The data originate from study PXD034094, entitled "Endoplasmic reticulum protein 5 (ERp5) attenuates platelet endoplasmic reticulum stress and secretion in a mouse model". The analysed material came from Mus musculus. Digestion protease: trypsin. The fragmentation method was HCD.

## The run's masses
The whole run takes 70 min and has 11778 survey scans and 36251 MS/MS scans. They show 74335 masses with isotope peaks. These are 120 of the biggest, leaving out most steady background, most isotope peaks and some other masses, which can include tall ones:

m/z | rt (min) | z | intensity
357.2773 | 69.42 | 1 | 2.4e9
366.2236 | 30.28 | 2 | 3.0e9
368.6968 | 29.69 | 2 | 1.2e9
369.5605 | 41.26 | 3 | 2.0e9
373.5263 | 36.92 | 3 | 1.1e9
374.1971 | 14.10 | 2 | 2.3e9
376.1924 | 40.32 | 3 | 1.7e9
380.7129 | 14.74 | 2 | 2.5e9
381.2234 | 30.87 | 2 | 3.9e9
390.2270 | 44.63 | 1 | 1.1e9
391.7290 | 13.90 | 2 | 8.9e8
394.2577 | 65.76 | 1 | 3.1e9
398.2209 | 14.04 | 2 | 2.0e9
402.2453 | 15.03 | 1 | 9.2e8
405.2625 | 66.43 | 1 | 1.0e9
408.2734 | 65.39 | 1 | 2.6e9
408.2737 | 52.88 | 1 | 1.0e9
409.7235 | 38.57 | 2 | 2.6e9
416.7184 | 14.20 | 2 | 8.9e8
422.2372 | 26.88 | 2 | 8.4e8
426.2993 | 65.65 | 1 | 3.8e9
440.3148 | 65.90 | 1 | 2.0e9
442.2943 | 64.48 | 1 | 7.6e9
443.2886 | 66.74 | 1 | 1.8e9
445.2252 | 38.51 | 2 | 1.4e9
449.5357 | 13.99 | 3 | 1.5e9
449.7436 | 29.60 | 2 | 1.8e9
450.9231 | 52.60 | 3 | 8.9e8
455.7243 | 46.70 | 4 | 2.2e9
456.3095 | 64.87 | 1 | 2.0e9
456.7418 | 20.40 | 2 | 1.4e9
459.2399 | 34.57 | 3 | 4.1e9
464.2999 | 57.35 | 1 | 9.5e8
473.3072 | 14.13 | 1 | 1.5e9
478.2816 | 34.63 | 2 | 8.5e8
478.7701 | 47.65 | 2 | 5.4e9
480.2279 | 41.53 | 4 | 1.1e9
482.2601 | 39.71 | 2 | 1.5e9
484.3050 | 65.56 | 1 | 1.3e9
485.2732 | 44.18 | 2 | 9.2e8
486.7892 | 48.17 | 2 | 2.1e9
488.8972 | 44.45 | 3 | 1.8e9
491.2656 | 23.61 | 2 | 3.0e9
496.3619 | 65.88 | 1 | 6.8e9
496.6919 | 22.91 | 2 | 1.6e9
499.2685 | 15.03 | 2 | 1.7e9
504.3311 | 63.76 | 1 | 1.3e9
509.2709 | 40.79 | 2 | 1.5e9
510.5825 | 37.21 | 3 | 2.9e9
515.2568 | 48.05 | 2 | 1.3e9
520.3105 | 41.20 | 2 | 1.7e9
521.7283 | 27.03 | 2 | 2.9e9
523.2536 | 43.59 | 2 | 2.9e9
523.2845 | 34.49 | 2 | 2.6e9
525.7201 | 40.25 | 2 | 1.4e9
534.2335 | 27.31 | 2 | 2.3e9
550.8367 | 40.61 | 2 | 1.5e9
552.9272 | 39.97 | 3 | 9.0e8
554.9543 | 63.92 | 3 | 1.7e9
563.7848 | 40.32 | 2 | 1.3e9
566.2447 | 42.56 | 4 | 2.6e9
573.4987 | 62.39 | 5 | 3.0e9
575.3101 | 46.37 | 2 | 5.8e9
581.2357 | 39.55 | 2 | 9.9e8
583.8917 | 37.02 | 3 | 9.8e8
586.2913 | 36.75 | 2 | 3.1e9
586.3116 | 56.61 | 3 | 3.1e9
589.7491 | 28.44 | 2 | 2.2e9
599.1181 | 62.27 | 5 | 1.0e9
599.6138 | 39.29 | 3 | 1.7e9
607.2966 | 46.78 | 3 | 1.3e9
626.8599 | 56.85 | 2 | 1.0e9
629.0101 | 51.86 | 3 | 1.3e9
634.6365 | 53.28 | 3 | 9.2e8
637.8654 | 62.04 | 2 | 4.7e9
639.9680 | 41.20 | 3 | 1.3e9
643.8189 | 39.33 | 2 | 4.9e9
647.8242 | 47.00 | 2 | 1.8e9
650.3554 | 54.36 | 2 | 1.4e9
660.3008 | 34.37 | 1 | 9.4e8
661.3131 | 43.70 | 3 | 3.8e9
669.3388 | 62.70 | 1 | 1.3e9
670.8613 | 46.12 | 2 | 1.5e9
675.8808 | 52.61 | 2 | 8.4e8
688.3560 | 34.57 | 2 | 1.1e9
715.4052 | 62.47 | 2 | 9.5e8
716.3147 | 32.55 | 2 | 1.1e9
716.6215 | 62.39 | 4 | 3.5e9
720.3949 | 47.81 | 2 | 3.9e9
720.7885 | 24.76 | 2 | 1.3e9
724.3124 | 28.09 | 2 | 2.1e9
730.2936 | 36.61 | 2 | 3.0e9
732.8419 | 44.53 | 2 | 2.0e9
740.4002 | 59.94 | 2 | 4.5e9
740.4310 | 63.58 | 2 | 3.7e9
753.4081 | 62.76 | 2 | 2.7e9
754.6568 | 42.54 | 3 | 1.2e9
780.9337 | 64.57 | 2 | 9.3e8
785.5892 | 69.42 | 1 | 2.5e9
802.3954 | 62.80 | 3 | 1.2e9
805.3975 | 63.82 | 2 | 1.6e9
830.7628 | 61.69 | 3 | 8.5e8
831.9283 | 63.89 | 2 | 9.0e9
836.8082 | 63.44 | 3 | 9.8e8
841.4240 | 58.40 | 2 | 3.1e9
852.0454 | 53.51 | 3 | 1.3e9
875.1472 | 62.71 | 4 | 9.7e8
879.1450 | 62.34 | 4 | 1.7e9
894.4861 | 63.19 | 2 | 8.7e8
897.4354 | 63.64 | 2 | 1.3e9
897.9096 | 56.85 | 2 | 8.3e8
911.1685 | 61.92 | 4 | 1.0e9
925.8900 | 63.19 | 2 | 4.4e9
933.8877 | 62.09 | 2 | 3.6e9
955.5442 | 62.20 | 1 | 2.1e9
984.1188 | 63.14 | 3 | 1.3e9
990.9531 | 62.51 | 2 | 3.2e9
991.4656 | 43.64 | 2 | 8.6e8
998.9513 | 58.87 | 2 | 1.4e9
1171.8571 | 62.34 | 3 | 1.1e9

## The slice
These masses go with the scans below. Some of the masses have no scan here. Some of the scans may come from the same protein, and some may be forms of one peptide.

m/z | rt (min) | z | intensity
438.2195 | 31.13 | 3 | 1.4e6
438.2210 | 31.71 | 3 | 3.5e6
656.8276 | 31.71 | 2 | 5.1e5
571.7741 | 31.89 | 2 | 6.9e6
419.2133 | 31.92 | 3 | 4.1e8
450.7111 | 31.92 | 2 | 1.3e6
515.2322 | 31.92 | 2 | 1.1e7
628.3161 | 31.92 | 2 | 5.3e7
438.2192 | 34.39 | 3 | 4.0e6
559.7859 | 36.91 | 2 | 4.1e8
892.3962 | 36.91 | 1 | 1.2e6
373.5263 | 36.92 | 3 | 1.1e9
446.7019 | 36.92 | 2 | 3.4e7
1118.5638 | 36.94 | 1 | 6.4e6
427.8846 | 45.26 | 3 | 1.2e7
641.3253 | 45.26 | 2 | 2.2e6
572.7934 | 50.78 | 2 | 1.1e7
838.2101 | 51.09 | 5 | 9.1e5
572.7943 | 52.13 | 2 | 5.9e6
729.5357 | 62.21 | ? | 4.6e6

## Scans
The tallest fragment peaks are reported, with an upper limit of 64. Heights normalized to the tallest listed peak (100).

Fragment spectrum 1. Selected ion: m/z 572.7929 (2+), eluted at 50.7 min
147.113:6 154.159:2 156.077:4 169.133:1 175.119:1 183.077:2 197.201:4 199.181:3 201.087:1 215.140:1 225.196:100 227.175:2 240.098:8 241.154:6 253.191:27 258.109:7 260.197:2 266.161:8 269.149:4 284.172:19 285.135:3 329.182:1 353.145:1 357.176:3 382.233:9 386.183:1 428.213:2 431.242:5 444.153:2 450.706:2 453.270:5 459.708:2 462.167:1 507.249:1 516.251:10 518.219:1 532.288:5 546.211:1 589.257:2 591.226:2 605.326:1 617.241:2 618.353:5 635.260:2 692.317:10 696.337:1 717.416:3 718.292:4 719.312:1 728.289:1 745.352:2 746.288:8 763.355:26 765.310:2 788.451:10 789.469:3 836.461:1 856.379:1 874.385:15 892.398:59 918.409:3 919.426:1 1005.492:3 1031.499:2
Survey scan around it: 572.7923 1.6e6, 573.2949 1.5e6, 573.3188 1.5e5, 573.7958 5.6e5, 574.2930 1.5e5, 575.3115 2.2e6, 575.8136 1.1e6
Putative IDs: no peptide assigned

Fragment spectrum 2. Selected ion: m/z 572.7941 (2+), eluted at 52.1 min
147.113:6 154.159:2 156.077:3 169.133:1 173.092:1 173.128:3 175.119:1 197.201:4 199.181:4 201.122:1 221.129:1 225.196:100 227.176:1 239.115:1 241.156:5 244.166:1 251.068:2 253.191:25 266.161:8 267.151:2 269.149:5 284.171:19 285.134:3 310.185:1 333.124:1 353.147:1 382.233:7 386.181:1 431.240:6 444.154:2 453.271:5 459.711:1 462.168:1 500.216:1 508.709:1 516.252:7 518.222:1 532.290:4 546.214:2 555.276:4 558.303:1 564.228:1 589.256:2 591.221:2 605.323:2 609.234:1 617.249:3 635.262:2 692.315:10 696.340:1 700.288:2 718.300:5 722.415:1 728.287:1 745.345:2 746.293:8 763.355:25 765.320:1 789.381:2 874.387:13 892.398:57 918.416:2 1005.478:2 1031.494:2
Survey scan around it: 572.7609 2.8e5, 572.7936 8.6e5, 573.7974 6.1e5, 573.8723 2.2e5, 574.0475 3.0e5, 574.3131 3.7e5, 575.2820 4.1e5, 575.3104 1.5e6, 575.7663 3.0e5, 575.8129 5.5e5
Putative IDs: no reliable match

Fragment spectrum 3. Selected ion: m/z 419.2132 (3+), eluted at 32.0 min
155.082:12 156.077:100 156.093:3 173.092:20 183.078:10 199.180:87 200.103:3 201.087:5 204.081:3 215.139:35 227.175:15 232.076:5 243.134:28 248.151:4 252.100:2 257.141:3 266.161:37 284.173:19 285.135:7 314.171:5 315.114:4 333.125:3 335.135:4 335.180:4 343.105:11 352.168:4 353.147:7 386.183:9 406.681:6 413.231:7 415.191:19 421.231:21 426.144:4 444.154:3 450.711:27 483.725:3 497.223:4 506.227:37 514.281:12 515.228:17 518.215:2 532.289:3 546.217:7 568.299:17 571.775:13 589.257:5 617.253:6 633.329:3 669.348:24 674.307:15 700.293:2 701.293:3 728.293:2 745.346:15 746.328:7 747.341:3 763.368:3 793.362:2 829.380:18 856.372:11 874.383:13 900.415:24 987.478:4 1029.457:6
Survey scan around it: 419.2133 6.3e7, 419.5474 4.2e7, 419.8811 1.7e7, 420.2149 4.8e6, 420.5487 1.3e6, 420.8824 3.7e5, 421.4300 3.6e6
Putative IDs:
1. LLEAC(+57.02)TFHKH (confidence 99%)
From: Serotransferrin (Tf, Q921I1)
Annotated peaks: 156.077 -> y1+, 199.180 -> a2+, 266.161 -> y2-H2O+, 506.227 -> y8-H2O++, 215.139 -> int(LE-CO), 243.134 -> int(LE), 450.711 -> y7++, 669.348 -> y5+, 900.415 -> y7+, 421.231 -> y3+, 173.092 -> int(EA-CO), 284.173 -> y2+, 415.191 -> y6++, 829.380 -> y6+, 515.228 -> y8++, 568.299 -> y4+, 227.175 -> b2+, 571.775 -> y9++, 514.281 -> int(TFHK), 183.078 -> int(EA-H2O), 386.183 -> int(TFH), 285.135 -> int(FH), 413.231 -> int(FHK), 546.217 -> int(C(+57.02)TFH), 1029.457 -> y8+, 406.681 -> y6-NH3++, 201.087 -> int(EA), 232.076 -> int(AC(+57.02)), 314.171 -> int(LEA), 335.180 -> y5++, 315.114 -> int(AC(+57.02)T-H2O), 204.081 -> int(AC(+57.02)-CO), 257.141 -> int(FH-CO), 333.125 -> int(AC(+57.02)T)

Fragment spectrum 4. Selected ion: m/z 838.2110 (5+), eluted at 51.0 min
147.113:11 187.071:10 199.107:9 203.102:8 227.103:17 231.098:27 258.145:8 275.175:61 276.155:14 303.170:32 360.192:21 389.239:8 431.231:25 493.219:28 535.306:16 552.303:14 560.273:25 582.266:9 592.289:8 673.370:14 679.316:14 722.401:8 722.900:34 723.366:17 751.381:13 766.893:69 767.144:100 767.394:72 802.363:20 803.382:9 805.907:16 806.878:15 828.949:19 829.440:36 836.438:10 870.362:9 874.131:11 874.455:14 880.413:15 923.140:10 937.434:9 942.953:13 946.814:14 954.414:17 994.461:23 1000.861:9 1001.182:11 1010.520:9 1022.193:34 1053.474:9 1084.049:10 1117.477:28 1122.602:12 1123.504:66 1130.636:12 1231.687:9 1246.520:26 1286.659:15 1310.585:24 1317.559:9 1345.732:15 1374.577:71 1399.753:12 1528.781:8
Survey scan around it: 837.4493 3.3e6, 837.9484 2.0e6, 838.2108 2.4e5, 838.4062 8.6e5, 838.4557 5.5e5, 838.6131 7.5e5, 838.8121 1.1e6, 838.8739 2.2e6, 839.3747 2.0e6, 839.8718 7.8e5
Putative IDs:
1. AQVHVSEEGGEPEAM(+15.99)LQVLGPKPALPEGTEDTAKEDAANR (confidence 90%)
From: Gelsolin (Gsn, P13020)
Annotated peaks: 1123.504 -> b11+, 1022.193 -> y29+++, 431.231 -> y4+, 994.461 -> b10+, 360.192 -> y3+, 802.363 -> y15++, 535.306 -> b5+, 880.413 -> b8+, 874.455 -> y8+, 946.814 -> y27+++, 942.953 -> y18++, 751.381 -> b7+, 874.131 -> y25+++, 923.140 -> y26+++, 1084.049 -> y21++, 836.438 -> y24+++, 937.434 -> b9+

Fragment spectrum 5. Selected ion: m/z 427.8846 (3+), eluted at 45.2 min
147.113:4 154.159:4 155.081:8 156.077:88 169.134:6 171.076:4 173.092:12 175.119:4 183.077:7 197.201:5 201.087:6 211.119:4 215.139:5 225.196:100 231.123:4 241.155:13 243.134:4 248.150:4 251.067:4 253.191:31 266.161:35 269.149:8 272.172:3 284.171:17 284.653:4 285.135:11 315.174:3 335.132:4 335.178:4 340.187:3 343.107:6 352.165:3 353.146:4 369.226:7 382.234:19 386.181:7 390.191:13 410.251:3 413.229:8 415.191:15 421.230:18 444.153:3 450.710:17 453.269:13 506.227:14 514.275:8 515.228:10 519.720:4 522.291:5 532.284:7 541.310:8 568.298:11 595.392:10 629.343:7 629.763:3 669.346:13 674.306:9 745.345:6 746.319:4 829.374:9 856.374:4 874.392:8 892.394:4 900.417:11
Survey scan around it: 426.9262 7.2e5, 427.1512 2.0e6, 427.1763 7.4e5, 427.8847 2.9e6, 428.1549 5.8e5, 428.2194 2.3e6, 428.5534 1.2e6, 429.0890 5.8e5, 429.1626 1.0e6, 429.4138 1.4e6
Relative to scan 3, this peptide measures about 26.01 Da heavier. The peaks in common include scan 3's y4+, y5+, y5++, y6+, y6++, y7+, y7++ and y8++. Shifted by that mass: that scan's b2+ to 253.191.
Putative IDs:
1. (+26.02)-LLEAC(+57.02)TFHKH (confidence 90%)
From: Serotransferrin (Tf, Q921I1)
Annotated peaks: 225.196 -> a2+, 156.077 -> y1+, 266.161 -> y2-H2O+, 253.191 -> b2+, 382.234 -> b3+, 421.230 -> y3+, 284.171 -> y2+, 450.710 -> y7++, 415.191 -> y6++, 506.227 -> y8-H2O++, 669.346 -> y5+, 453.269 -> b4+, 173.092 -> int(EA-CO), 900.417 -> y7+, 285.135 -> int(FH), 568.298 -> y4+, 515.228 -> y8++, 829.374 -> y6+, 514.275 -> int(TFHK), 413.229 -> int(FHK), 183.077 -> int(EA-H2O), 386.181 -> int(TFH), 201.087 -> int(EA), 215.139 -> int(LE-CO), 243.134 -> int(LE), 211.119 -> y3++, 284.653 -> y4++, 335.178 -> y5++

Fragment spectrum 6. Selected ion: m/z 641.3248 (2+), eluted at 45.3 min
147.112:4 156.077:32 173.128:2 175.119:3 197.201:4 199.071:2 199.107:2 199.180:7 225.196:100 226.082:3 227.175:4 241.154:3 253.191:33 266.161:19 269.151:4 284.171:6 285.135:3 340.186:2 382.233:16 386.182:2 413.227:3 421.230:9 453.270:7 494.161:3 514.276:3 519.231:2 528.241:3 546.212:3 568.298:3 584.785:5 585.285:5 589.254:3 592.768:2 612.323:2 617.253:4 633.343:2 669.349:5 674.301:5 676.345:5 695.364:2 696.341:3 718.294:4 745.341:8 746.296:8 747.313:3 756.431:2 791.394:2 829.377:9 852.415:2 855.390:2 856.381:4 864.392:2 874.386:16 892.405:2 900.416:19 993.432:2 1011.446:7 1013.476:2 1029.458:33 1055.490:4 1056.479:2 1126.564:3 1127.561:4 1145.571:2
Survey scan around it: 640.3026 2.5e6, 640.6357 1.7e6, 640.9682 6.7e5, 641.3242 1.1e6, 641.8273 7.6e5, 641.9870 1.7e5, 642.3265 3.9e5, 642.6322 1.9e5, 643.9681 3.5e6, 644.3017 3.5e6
The same neutral mass and time as scan 5, whose b3+, b4+, y2+, y3+, y4+, y5+, y6+ and y7+ recur. So it is probably the same peptide, although on its own this scan gives no match.
Putative IDs: unassigned

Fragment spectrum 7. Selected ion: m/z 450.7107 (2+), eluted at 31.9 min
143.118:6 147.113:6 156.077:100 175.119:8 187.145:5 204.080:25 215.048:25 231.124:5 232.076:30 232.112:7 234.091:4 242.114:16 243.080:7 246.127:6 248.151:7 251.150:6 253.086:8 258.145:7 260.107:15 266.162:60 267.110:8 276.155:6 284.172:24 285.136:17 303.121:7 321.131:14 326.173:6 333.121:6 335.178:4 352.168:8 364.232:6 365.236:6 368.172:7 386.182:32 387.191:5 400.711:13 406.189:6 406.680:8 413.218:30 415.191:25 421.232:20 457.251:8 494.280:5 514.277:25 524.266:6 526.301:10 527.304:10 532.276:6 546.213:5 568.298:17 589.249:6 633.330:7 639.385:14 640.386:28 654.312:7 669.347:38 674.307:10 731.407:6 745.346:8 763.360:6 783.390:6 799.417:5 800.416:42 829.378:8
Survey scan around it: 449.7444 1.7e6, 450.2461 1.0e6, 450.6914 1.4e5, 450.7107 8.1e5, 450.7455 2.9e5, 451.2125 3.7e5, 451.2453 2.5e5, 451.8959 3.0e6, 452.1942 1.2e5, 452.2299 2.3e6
Relative to scan 3, this peptide measures about 355.21 Da lighter. The two peak together, so the shorter may have broken off the longer in the ion source. Shared peaks include scan 3's y1+, y2+, y3+, y4+, y5+, y5++, y6+ and y6++.
Putative IDs:
1. AC(+57.02)TFHKH (confidence 99%)
From: Serotransferrin (Tf, Q921I1)
Annotated peaks: 156.077 -> y1+, 266.162 -> y2-H2O+, 669.347 -> y5+, 386.182 -> int(TFH), 232.076 -> b2+, 514.277 -> int(TFHK), 415.191 -> y6++, 204.080 -> a2+, 284.172 -> y2+, 421.232 -> y3+, 568.298 -> y4+, 745.346 -> b6+, 829.378 -> y6+, 406.680 -> y6-NH3++, 368.172 -> int(TFH-H2O), 406.189 -> y6-H2O++, 326.173 -> y5-H2O++, 333.121 -> b3+, 546.213 -> int(C(+57.02)TFH), 335.178 -> y5++

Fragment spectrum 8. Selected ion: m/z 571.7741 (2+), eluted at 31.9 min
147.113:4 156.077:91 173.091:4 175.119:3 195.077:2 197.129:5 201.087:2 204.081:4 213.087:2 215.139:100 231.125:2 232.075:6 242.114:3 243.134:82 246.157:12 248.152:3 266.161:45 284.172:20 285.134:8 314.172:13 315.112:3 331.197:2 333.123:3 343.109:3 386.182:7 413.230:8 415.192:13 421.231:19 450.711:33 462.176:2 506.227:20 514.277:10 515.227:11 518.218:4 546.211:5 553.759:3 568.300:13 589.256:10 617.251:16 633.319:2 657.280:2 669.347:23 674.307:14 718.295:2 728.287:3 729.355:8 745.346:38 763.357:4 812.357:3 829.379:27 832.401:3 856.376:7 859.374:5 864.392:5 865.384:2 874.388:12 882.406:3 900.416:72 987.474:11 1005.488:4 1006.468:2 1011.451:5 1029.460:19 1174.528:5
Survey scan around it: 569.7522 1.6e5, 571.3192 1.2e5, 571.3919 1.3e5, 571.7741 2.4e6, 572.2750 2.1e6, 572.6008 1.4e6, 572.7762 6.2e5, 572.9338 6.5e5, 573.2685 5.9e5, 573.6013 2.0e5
Relative to scan 3, this peptide measures about 113.08 Da lighter. The two peak together, so the shorter may have broken off the longer in the ion source. Shared peaks include scan 3's y3+, y4+, y5+, y6+, y6++, y7+, y7++ and y8+.
Putative IDs:
1. LEAC(+57.02)TFHKH (confidence 99%)
From: Serotransferrin (Tf, Q921I1)
Annotated peaks: 215.139 -> a2+, 156.077 -> y1+, 243.134 -> b2+, 900.416 -> y7+, 266.161 -> y2-H2O+, 450.711 -> y7++, 829.379 -> y6+, 669.347 -> y5+, 506.227 -> y8-H2O++, 284.172 -> y2+, 1029.460 -> y8+, 421.231 -> y3+, 314.172 -> b3+, 415.192 -> y6++, 568.300 -> y4+, 987.474 -> b8+, 514.277 -> int(TFHK), 413.230 -> int(FHK), 285.134 -> int(FH), 386.182 -> int(TFH), 232.075 -> int(AC(+57.02)), 546.211 -> int(C(+57.02)TFH), 1011.451 -> y8-H2O+, 859.374 -> b7+, 173.091 -> int(EA-CO), 204.081 -> int(AC(+57.02)-CO), 812.357 -> y6-NH3+, 333.123 -> int(AC(+57.02)T), 315.112 -> int(AC(+57.02)T-H2O), 882.406 -> y7-H2O+, 201.087 -> int(EA)

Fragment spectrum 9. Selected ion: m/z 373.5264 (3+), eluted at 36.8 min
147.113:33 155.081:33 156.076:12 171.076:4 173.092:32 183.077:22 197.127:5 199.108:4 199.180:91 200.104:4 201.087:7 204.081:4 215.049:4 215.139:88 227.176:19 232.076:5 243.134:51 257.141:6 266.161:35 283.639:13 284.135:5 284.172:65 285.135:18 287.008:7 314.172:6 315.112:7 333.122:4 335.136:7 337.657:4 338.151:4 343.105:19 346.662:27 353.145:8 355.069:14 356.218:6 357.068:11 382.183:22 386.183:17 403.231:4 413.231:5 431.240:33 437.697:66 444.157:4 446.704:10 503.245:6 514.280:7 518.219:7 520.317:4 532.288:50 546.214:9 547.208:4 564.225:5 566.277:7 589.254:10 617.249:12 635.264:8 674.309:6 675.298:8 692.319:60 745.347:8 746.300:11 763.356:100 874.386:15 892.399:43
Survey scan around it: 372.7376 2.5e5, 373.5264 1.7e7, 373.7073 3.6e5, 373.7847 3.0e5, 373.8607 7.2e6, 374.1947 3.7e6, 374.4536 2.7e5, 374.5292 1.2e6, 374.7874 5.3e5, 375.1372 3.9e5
Relative to scan 3, the neutral mass is about 137.06 Da lighter. Recurring here: that scan's b2+. Shifted by that mass: that scan's y2+ to 147.113 (y1+ here), y3+ to 284.172 (y2+ here), y4+ to 431.240 (y3+ here), y5+ to 532.288 (y4+ here), y6+ to 692.319 (y5+ here).
Putative IDs:
1. LLEAC(+57.02)TFHK (confidence 99%)
From: Serotransferrin (Tf, Q921I1)
Annotated peaks: 763.356 -> y6+, 199.180 -> a2+, 215.139 -> int(LE-CO), 437.697 -> y7-H2O++, 284.172 -> y2+, 692.319 -> y5+, 243.134 -> int(LE), 532.288 -> y4+, 892.399 -> y7+, 266.161 -> y2-H2O+, 147.113 -> y1+, 431.240 -> y3+, 173.092 -> int(EA-CO), 346.662 -> y5++, 183.077 -> int(EA-H2O), 382.183 -> y6++, 227.176 -> b2+, 285.135 -> int(FH), 386.183 -> int(TFH), 874.386 -> y7-H2O+, 446.704 -> y7++, 546.214 -> int(C(+57.02)TFH), 675.298 -> y5-NH3+, 745.347 -> y6-H2O+, 514.280 -> y4-H2O+, 201.087 -> int(EA), 315.112 -> int(AC(+57.02)T-H2O), 356.218 -> b3+, 503.245 -> y8++, 257.141 -> int(FH-CO), 314.172 -> int(LEA), 674.309 -> y5-H2O+, 232.076 -> int(AC(+57.02)), 413.231 -> y3-H2O+, 338.151 -> y5-NH3++, 333.122 -> int(AC(+57.02)T), 204.081 -> int(AC(+57.02)-CO), 337.657 -> y5-H2O++

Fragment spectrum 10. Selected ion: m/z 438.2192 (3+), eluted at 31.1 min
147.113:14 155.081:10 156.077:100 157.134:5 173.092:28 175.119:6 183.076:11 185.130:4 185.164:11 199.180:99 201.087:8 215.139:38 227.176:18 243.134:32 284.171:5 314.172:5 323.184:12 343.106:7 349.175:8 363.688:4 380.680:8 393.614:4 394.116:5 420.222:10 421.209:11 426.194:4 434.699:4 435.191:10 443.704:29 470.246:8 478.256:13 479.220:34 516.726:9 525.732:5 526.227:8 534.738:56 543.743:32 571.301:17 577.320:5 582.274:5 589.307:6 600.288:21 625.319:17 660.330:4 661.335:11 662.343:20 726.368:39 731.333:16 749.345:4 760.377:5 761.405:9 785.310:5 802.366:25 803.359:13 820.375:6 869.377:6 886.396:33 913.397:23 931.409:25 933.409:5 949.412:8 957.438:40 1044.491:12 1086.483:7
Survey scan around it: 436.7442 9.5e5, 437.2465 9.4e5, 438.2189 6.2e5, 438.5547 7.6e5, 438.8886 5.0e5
Against scan 3, this peptide measures about 57.02 Da heavier. Recurring here: scan 3's b2+, y1+ and y2+. Shifted by that mass, divided by the ion's charge: scan 3's y3+ to 478.256, y4+ to 625.319, y5+ to 726.368, y5++ to 363.688, y6+ to 886.396.
Putative IDs:
1. LLEAC(+57.02)TFH(+57.02)KH (confidence 80%)
2. LLEAC(+57.02)TFHK(+57.02)H (confidence 5%)
From: Serotransferrin (Tf, Q921I1)
Annotated peaks, assuming the first: 156.077 -> y1+, 199.180 -> a2+, 534.738 -> y8-H2O++, 957.438 -> y7+, 726.368 -> y5+, 215.139 -> int(LE-CO), 479.220 -> y7++, 886.396 -> y6+, 543.743 -> y8++, 243.134 -> int(LE), 443.704 -> y6++, 173.092 -> int(EA-CO), 600.288 -> y9++, 227.176 -> b2+, 625.319 -> y4+, 571.301 -> int(TFH(+57.02)K), 478.256 -> y3+, 323.184 -> int(H(+57.02)K), 183.076 -> int(EA-H2O), 435.191 -> y6-NH3++, 201.087 -> int(EA), 1086.483 -> y8+, 869.377 -> y6-NH3+, 314.172 -> int(LEA), 284.171 -> y2+, 363.688 -> y5++, 434.699 -> y6-H2O++

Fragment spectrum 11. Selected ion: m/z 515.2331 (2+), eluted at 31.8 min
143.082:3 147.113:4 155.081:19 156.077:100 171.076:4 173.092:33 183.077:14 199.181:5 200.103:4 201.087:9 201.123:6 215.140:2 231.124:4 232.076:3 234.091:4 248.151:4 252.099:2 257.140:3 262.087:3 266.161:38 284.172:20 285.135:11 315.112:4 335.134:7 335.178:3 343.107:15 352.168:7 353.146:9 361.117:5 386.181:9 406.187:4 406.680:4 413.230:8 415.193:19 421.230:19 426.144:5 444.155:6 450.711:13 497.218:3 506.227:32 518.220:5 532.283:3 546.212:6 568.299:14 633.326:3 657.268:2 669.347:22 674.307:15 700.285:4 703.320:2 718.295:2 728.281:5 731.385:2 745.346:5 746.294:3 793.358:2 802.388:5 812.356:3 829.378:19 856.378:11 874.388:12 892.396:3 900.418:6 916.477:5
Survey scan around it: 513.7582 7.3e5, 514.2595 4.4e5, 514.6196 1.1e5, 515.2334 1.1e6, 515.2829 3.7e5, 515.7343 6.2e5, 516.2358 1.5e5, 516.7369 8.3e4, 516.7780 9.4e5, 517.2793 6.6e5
Compared with scan 8, this peptide measures about 113.08 Da lighter. The two peak together, so the shorter may have broken off the longer in the ion source. The peaks in common include that scan's y2+, y3+, y4+, y5+, y6+, y6++, y7+ and y7++. Moved by the same mass: scan 8's b3+ to 201.087 (b2+ here), b7+ to 746.294 (b6+ here), b8+ to 874.388 (b7+ here).
Putative IDs:
1. EAC(+57.02)TFHKH (confidence 99%)
From: Serotransferrin (Tf, Q921I1)
Annotated peaks: 156.077 -> y1+, 266.161 -> y2-H2O+, 173.092 -> a2+, 506.227 -> p-H2O++, 669.347 -> y5+, 284.172 -> y2+, 829.378 -> y6+, 421.230 -> y3+, 415.193 -> y6++, 343.107 -> b3-H2O+, 183.077 -> b2-H2O+, 568.299 -> y4+, 450.711 -> y7++, 874.388 -> b7+, 285.135 -> int(FH), 856.378 -> b7-H2O+, 201.087 -> b2+, 386.181 -> int(TFH), 413.230 -> int(FHK), 546.212 -> int(C(+57.02)TFH), 900.418 -> y7+, 444.155 -> b4-H2O+, 361.117 -> b3+, 728.281 -> b6-H2O+, 406.680 -> y6-NH3++, 234.091 -> int(C(+57.02)T-CO), 406.187 -> y6-H2O++, 746.294 -> b6+, 257.140 -> int(FH-CO), 262.087 -> int(C(+57.02)T), 335.178 -> y5++, 812.356 -> y6-NH3+, 232.076 -> int(AC(+57.02)), 718.295 -> a6+

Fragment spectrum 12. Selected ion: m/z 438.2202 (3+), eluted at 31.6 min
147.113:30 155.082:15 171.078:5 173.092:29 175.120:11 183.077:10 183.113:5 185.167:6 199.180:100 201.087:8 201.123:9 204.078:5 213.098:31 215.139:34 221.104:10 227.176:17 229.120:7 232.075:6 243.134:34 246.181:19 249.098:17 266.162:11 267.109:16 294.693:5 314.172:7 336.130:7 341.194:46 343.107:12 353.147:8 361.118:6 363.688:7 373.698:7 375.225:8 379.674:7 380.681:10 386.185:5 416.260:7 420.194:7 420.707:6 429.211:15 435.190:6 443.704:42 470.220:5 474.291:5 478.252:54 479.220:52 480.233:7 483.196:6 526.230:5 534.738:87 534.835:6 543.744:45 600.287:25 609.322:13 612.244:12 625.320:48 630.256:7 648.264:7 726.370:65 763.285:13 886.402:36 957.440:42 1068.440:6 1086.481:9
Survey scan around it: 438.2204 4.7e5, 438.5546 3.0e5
Against scan 3, the neutral mass is about 57.02 Da heavier. Recurring here: that scan's b2+. Shifted by that mass: that scan's y1+ to 213.098, y2+ to 341.194, y3+ to 478.252, y4+ to 625.320, y5+ to 726.370.
Putative IDs:
1. LLEAC(+57.02)TFHKH(+57.02) (confidence 90%)
From: Serotransferrin (Tf, Q921I1)
Annotated peaks: 199.180 -> a2+, 534.738 -> y8-H2O++, 726.370 -> y5+, 478.252 -> y3+, 479.220 -> y7++, 625.320 -> y4+, 341.194 -> y2+, 543.744 -> y8++, 957.440 -> y7+, 443.704 -> y6++, 886.402 -> y6+, 215.139 -> int(LE-CO), 243.134 -> int(LE), 213.098 -> y1+, 173.092 -> int(EA-CO), 600.287 -> y9++, 227.176 -> b2+, 343.107 -> int(EAC(+57.02)-H2O), 266.162 -> int(HK), 183.077 -> int(EA-H2O), 1086.481 -> y8+, 201.087 -> int(EA), 363.688 -> y5++, 314.172 -> int(LEA), 435.190 -> y6-NH3++, 232.075 -> int(AC(+57.02)), 361.118 -> int(EAC(+57.02)), 470.220 -> y7-H2O++, 386.185 -> int(TFH)

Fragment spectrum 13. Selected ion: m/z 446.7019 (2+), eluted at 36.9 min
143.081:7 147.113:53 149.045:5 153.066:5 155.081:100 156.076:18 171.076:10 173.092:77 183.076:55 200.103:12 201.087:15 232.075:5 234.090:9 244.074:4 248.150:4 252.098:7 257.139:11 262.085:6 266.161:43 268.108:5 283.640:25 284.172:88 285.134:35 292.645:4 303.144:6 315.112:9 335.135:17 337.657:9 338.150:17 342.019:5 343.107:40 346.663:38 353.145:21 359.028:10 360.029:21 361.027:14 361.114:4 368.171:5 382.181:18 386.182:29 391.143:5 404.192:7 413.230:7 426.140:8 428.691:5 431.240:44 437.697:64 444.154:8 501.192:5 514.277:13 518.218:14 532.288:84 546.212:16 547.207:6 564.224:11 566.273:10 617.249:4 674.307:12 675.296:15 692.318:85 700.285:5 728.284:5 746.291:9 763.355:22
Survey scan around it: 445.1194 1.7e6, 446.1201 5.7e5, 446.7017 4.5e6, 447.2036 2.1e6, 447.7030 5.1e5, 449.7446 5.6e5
Compared with scan 11, the neutral mass is about 137.06 Da lighter. Recurring here: scan 11's b2+, b3+ and b6+. Moved by the same mass: that scan's y2+ to 147.113 (y1+ here), y3+ to 284.172 (y2+ here), y4+ to 431.240 (y3+ here), y5+ to 532.288 (y4+ here), y6+ to 692.318 (y5+ here).
Putative IDs:
1. EAC(+57.02)TFHK (confidence 99%)
From: Serotransferrin (Tf, Q921I1)
Annotated peaks: 284.172 -> y2+, 692.318 -> y5+, 532.288 -> y4+, 173.092 -> a2+, 437.697 -> p-H2O++, 183.076 -> b2-H2O+, 147.113 -> y1+, 431.240 -> y3+, 266.161 -> y2-H2O+, 343.107 -> b3-H2O+, 346.663 -> y5++, 285.134 -> int(FH), 386.182 -> int(TFH), 763.355 -> y6+, 382.181 -> y6++, 338.150 -> y5-NH3++, 546.212 -> int(C(+57.02)TFH), 675.296 -> y5-NH3+, 201.087 -> b2+, 514.277 -> y4-H2O+, 674.307 -> y5-H2O+, 257.139 -> int(FH-CO), 746.291 -> b6+, 337.657 -> y5-H2O++, 234.090 -> int(C(+57.02)T-CO), 444.154 -> b4-H2O+, 413.230 -> y3-H2O+, 262.085 -> int(C(+57.02)T), 232.075 -> int(AC(+57.02)), 368.171 -> int(TFH-H2O), 728.284 -> b6-H2O+, 361.114 -> b3+, 244.074 -> int(C(+57.02)T-H2O)

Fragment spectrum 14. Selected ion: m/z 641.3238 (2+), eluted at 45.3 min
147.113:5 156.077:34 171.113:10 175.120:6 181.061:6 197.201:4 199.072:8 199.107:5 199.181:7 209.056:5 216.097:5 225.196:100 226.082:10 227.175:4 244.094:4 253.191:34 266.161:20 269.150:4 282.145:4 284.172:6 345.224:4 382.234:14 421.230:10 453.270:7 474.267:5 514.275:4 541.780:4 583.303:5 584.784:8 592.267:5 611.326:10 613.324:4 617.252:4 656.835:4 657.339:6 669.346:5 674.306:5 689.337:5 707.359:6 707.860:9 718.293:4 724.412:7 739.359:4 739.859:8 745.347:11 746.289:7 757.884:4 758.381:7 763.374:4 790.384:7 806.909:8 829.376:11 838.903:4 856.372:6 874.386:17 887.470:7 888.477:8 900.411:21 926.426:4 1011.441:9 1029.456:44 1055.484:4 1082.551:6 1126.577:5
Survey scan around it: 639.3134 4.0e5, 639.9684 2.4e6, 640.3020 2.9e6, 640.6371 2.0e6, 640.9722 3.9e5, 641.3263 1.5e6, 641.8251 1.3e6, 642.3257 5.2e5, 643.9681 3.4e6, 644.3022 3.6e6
Putative IDs:
1. (+26.02)-LLEAC(+57.02)TFHKH (confidence 45%)
From: Serotransferrin (Tf, Q921I1), if the peptide is right
Annotated peaks: 225.196 -> a2+, 1029.456 -> y8+, 253.191 -> b2+, 156.077 -> y1+, 900.411 -> y7+, 266.161 -> y2-H2O+, 382.234 -> b3+, 829.376 -> y6+, 421.230 -> y3+, 1011.441 -> y8-H2O+, 453.270 -> b4+, 284.172 -> y2+, 1126.577 -> b9+, 669.346 -> y5+, 514.275 -> int(TFHK)

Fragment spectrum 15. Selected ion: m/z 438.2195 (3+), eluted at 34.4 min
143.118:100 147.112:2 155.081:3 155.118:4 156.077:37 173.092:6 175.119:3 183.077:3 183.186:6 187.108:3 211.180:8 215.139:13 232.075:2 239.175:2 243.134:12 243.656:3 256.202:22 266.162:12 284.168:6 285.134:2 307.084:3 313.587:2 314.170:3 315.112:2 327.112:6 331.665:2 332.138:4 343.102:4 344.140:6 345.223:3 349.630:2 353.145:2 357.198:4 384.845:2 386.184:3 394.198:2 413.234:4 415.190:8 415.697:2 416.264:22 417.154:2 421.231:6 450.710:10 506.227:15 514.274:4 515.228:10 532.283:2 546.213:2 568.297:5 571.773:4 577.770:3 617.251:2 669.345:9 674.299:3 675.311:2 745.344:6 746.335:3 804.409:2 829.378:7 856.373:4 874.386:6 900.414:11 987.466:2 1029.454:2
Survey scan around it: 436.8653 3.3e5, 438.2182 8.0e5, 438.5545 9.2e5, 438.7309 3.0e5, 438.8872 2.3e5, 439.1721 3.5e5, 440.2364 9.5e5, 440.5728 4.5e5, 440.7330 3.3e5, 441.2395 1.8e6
Compared with scan 3, this peptide measures about 57.02 Da heavier. The peaks in common include scan 3's y5+, y6+, y6++, y7+, y7++, y8+, y8++ and y9++.
Putative IDs:
1. (+57.02)-LLEAC(+57.02)TFHKH (confidence 90%)
From: Serotransferrin (Tf, Q921I1)
Annotated peaks: 143.118 -> a1+, 156.077 -> y1+, 256.202 -> a2+, 506.227 -> y8-H2O++, 215.139 -> int(LE-CO), 266.162 -> y2-H2O+, 243.134 -> int(LE), 900.414 -> y7+, 515.228 -> y8++, 450.710 -> y7++, 669.345 -> y5+, 415.190 -> y6++, 829.378 -> y6+, 421.231 -> y3+, 745.344 -> b6+, 284.168 -> y2+, 568.297 -> y4+, 571.773 -> y9++, 413.234 -> b3+, 514.274 -> int(TFHK), 386.184 -> int(TFH), 314.170 -> int(LEA), 1029.454 -> y8+, 232.075 -> int(AC(+57.02)), 285.134 -> int(FH), 546.213 -> int(C(+57.02)TFH)

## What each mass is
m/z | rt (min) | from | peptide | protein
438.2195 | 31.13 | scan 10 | LLEAC(+57.02)TFH(+57.02)KH (site uncertain) | Tf
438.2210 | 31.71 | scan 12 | LLEAC(+57.02)TFHKH(+57.02) | Tf
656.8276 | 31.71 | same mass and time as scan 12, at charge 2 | LLEAC(+57.02)TFHKH(+57.02) | Tf
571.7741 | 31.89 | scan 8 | LEAC(+57.02)TFHKH | Tf
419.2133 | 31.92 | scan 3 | LLEAC(+57.02)TFHKH | Tf
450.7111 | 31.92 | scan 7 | AC(+57.02)TFHKH | Tf
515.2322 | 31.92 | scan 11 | EAC(+57.02)TFHKH | Tf
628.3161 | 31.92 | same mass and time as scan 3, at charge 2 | LLEAC(+57.02)TFHKH | Tf
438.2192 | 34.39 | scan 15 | (+57.02)-LLEAC(+57.02)TFHKH | Tf
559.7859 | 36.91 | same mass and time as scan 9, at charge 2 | LLEAC(+57.02)TFHK | Tf
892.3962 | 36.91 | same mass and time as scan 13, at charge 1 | EAC(+57.02)TFHK | Tf
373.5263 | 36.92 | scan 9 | LLEAC(+57.02)TFHK | Tf
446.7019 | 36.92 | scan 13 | EAC(+57.02)TFHK | Tf
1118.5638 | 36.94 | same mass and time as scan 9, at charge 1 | LLEAC(+57.02)TFHK | Tf
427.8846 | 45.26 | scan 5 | (+26.02)-LLEAC(+57.02)TFHKH | Tf
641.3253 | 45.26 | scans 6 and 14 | (+26.02)-LLEAC(+57.02)TFHKH (only a guess) | Tf, if the peptide is right
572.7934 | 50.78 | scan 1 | unassigned | -
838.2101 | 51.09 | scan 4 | AQVHVSEEGGEPEAM(+15.99)LQVLGPKPALPEGTEDTAKEDAANR | Gsn
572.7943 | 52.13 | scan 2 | unassigned | -
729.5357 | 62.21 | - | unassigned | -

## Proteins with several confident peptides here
- Scans 3, 5, 7, 8, 9, 10, 11, 12, 13 and 15: 6 peptides of Serotransferrin (Tf, Q921I1). These scans cover residues 688-697 of its 697 residues. Scan 14 may belong here too.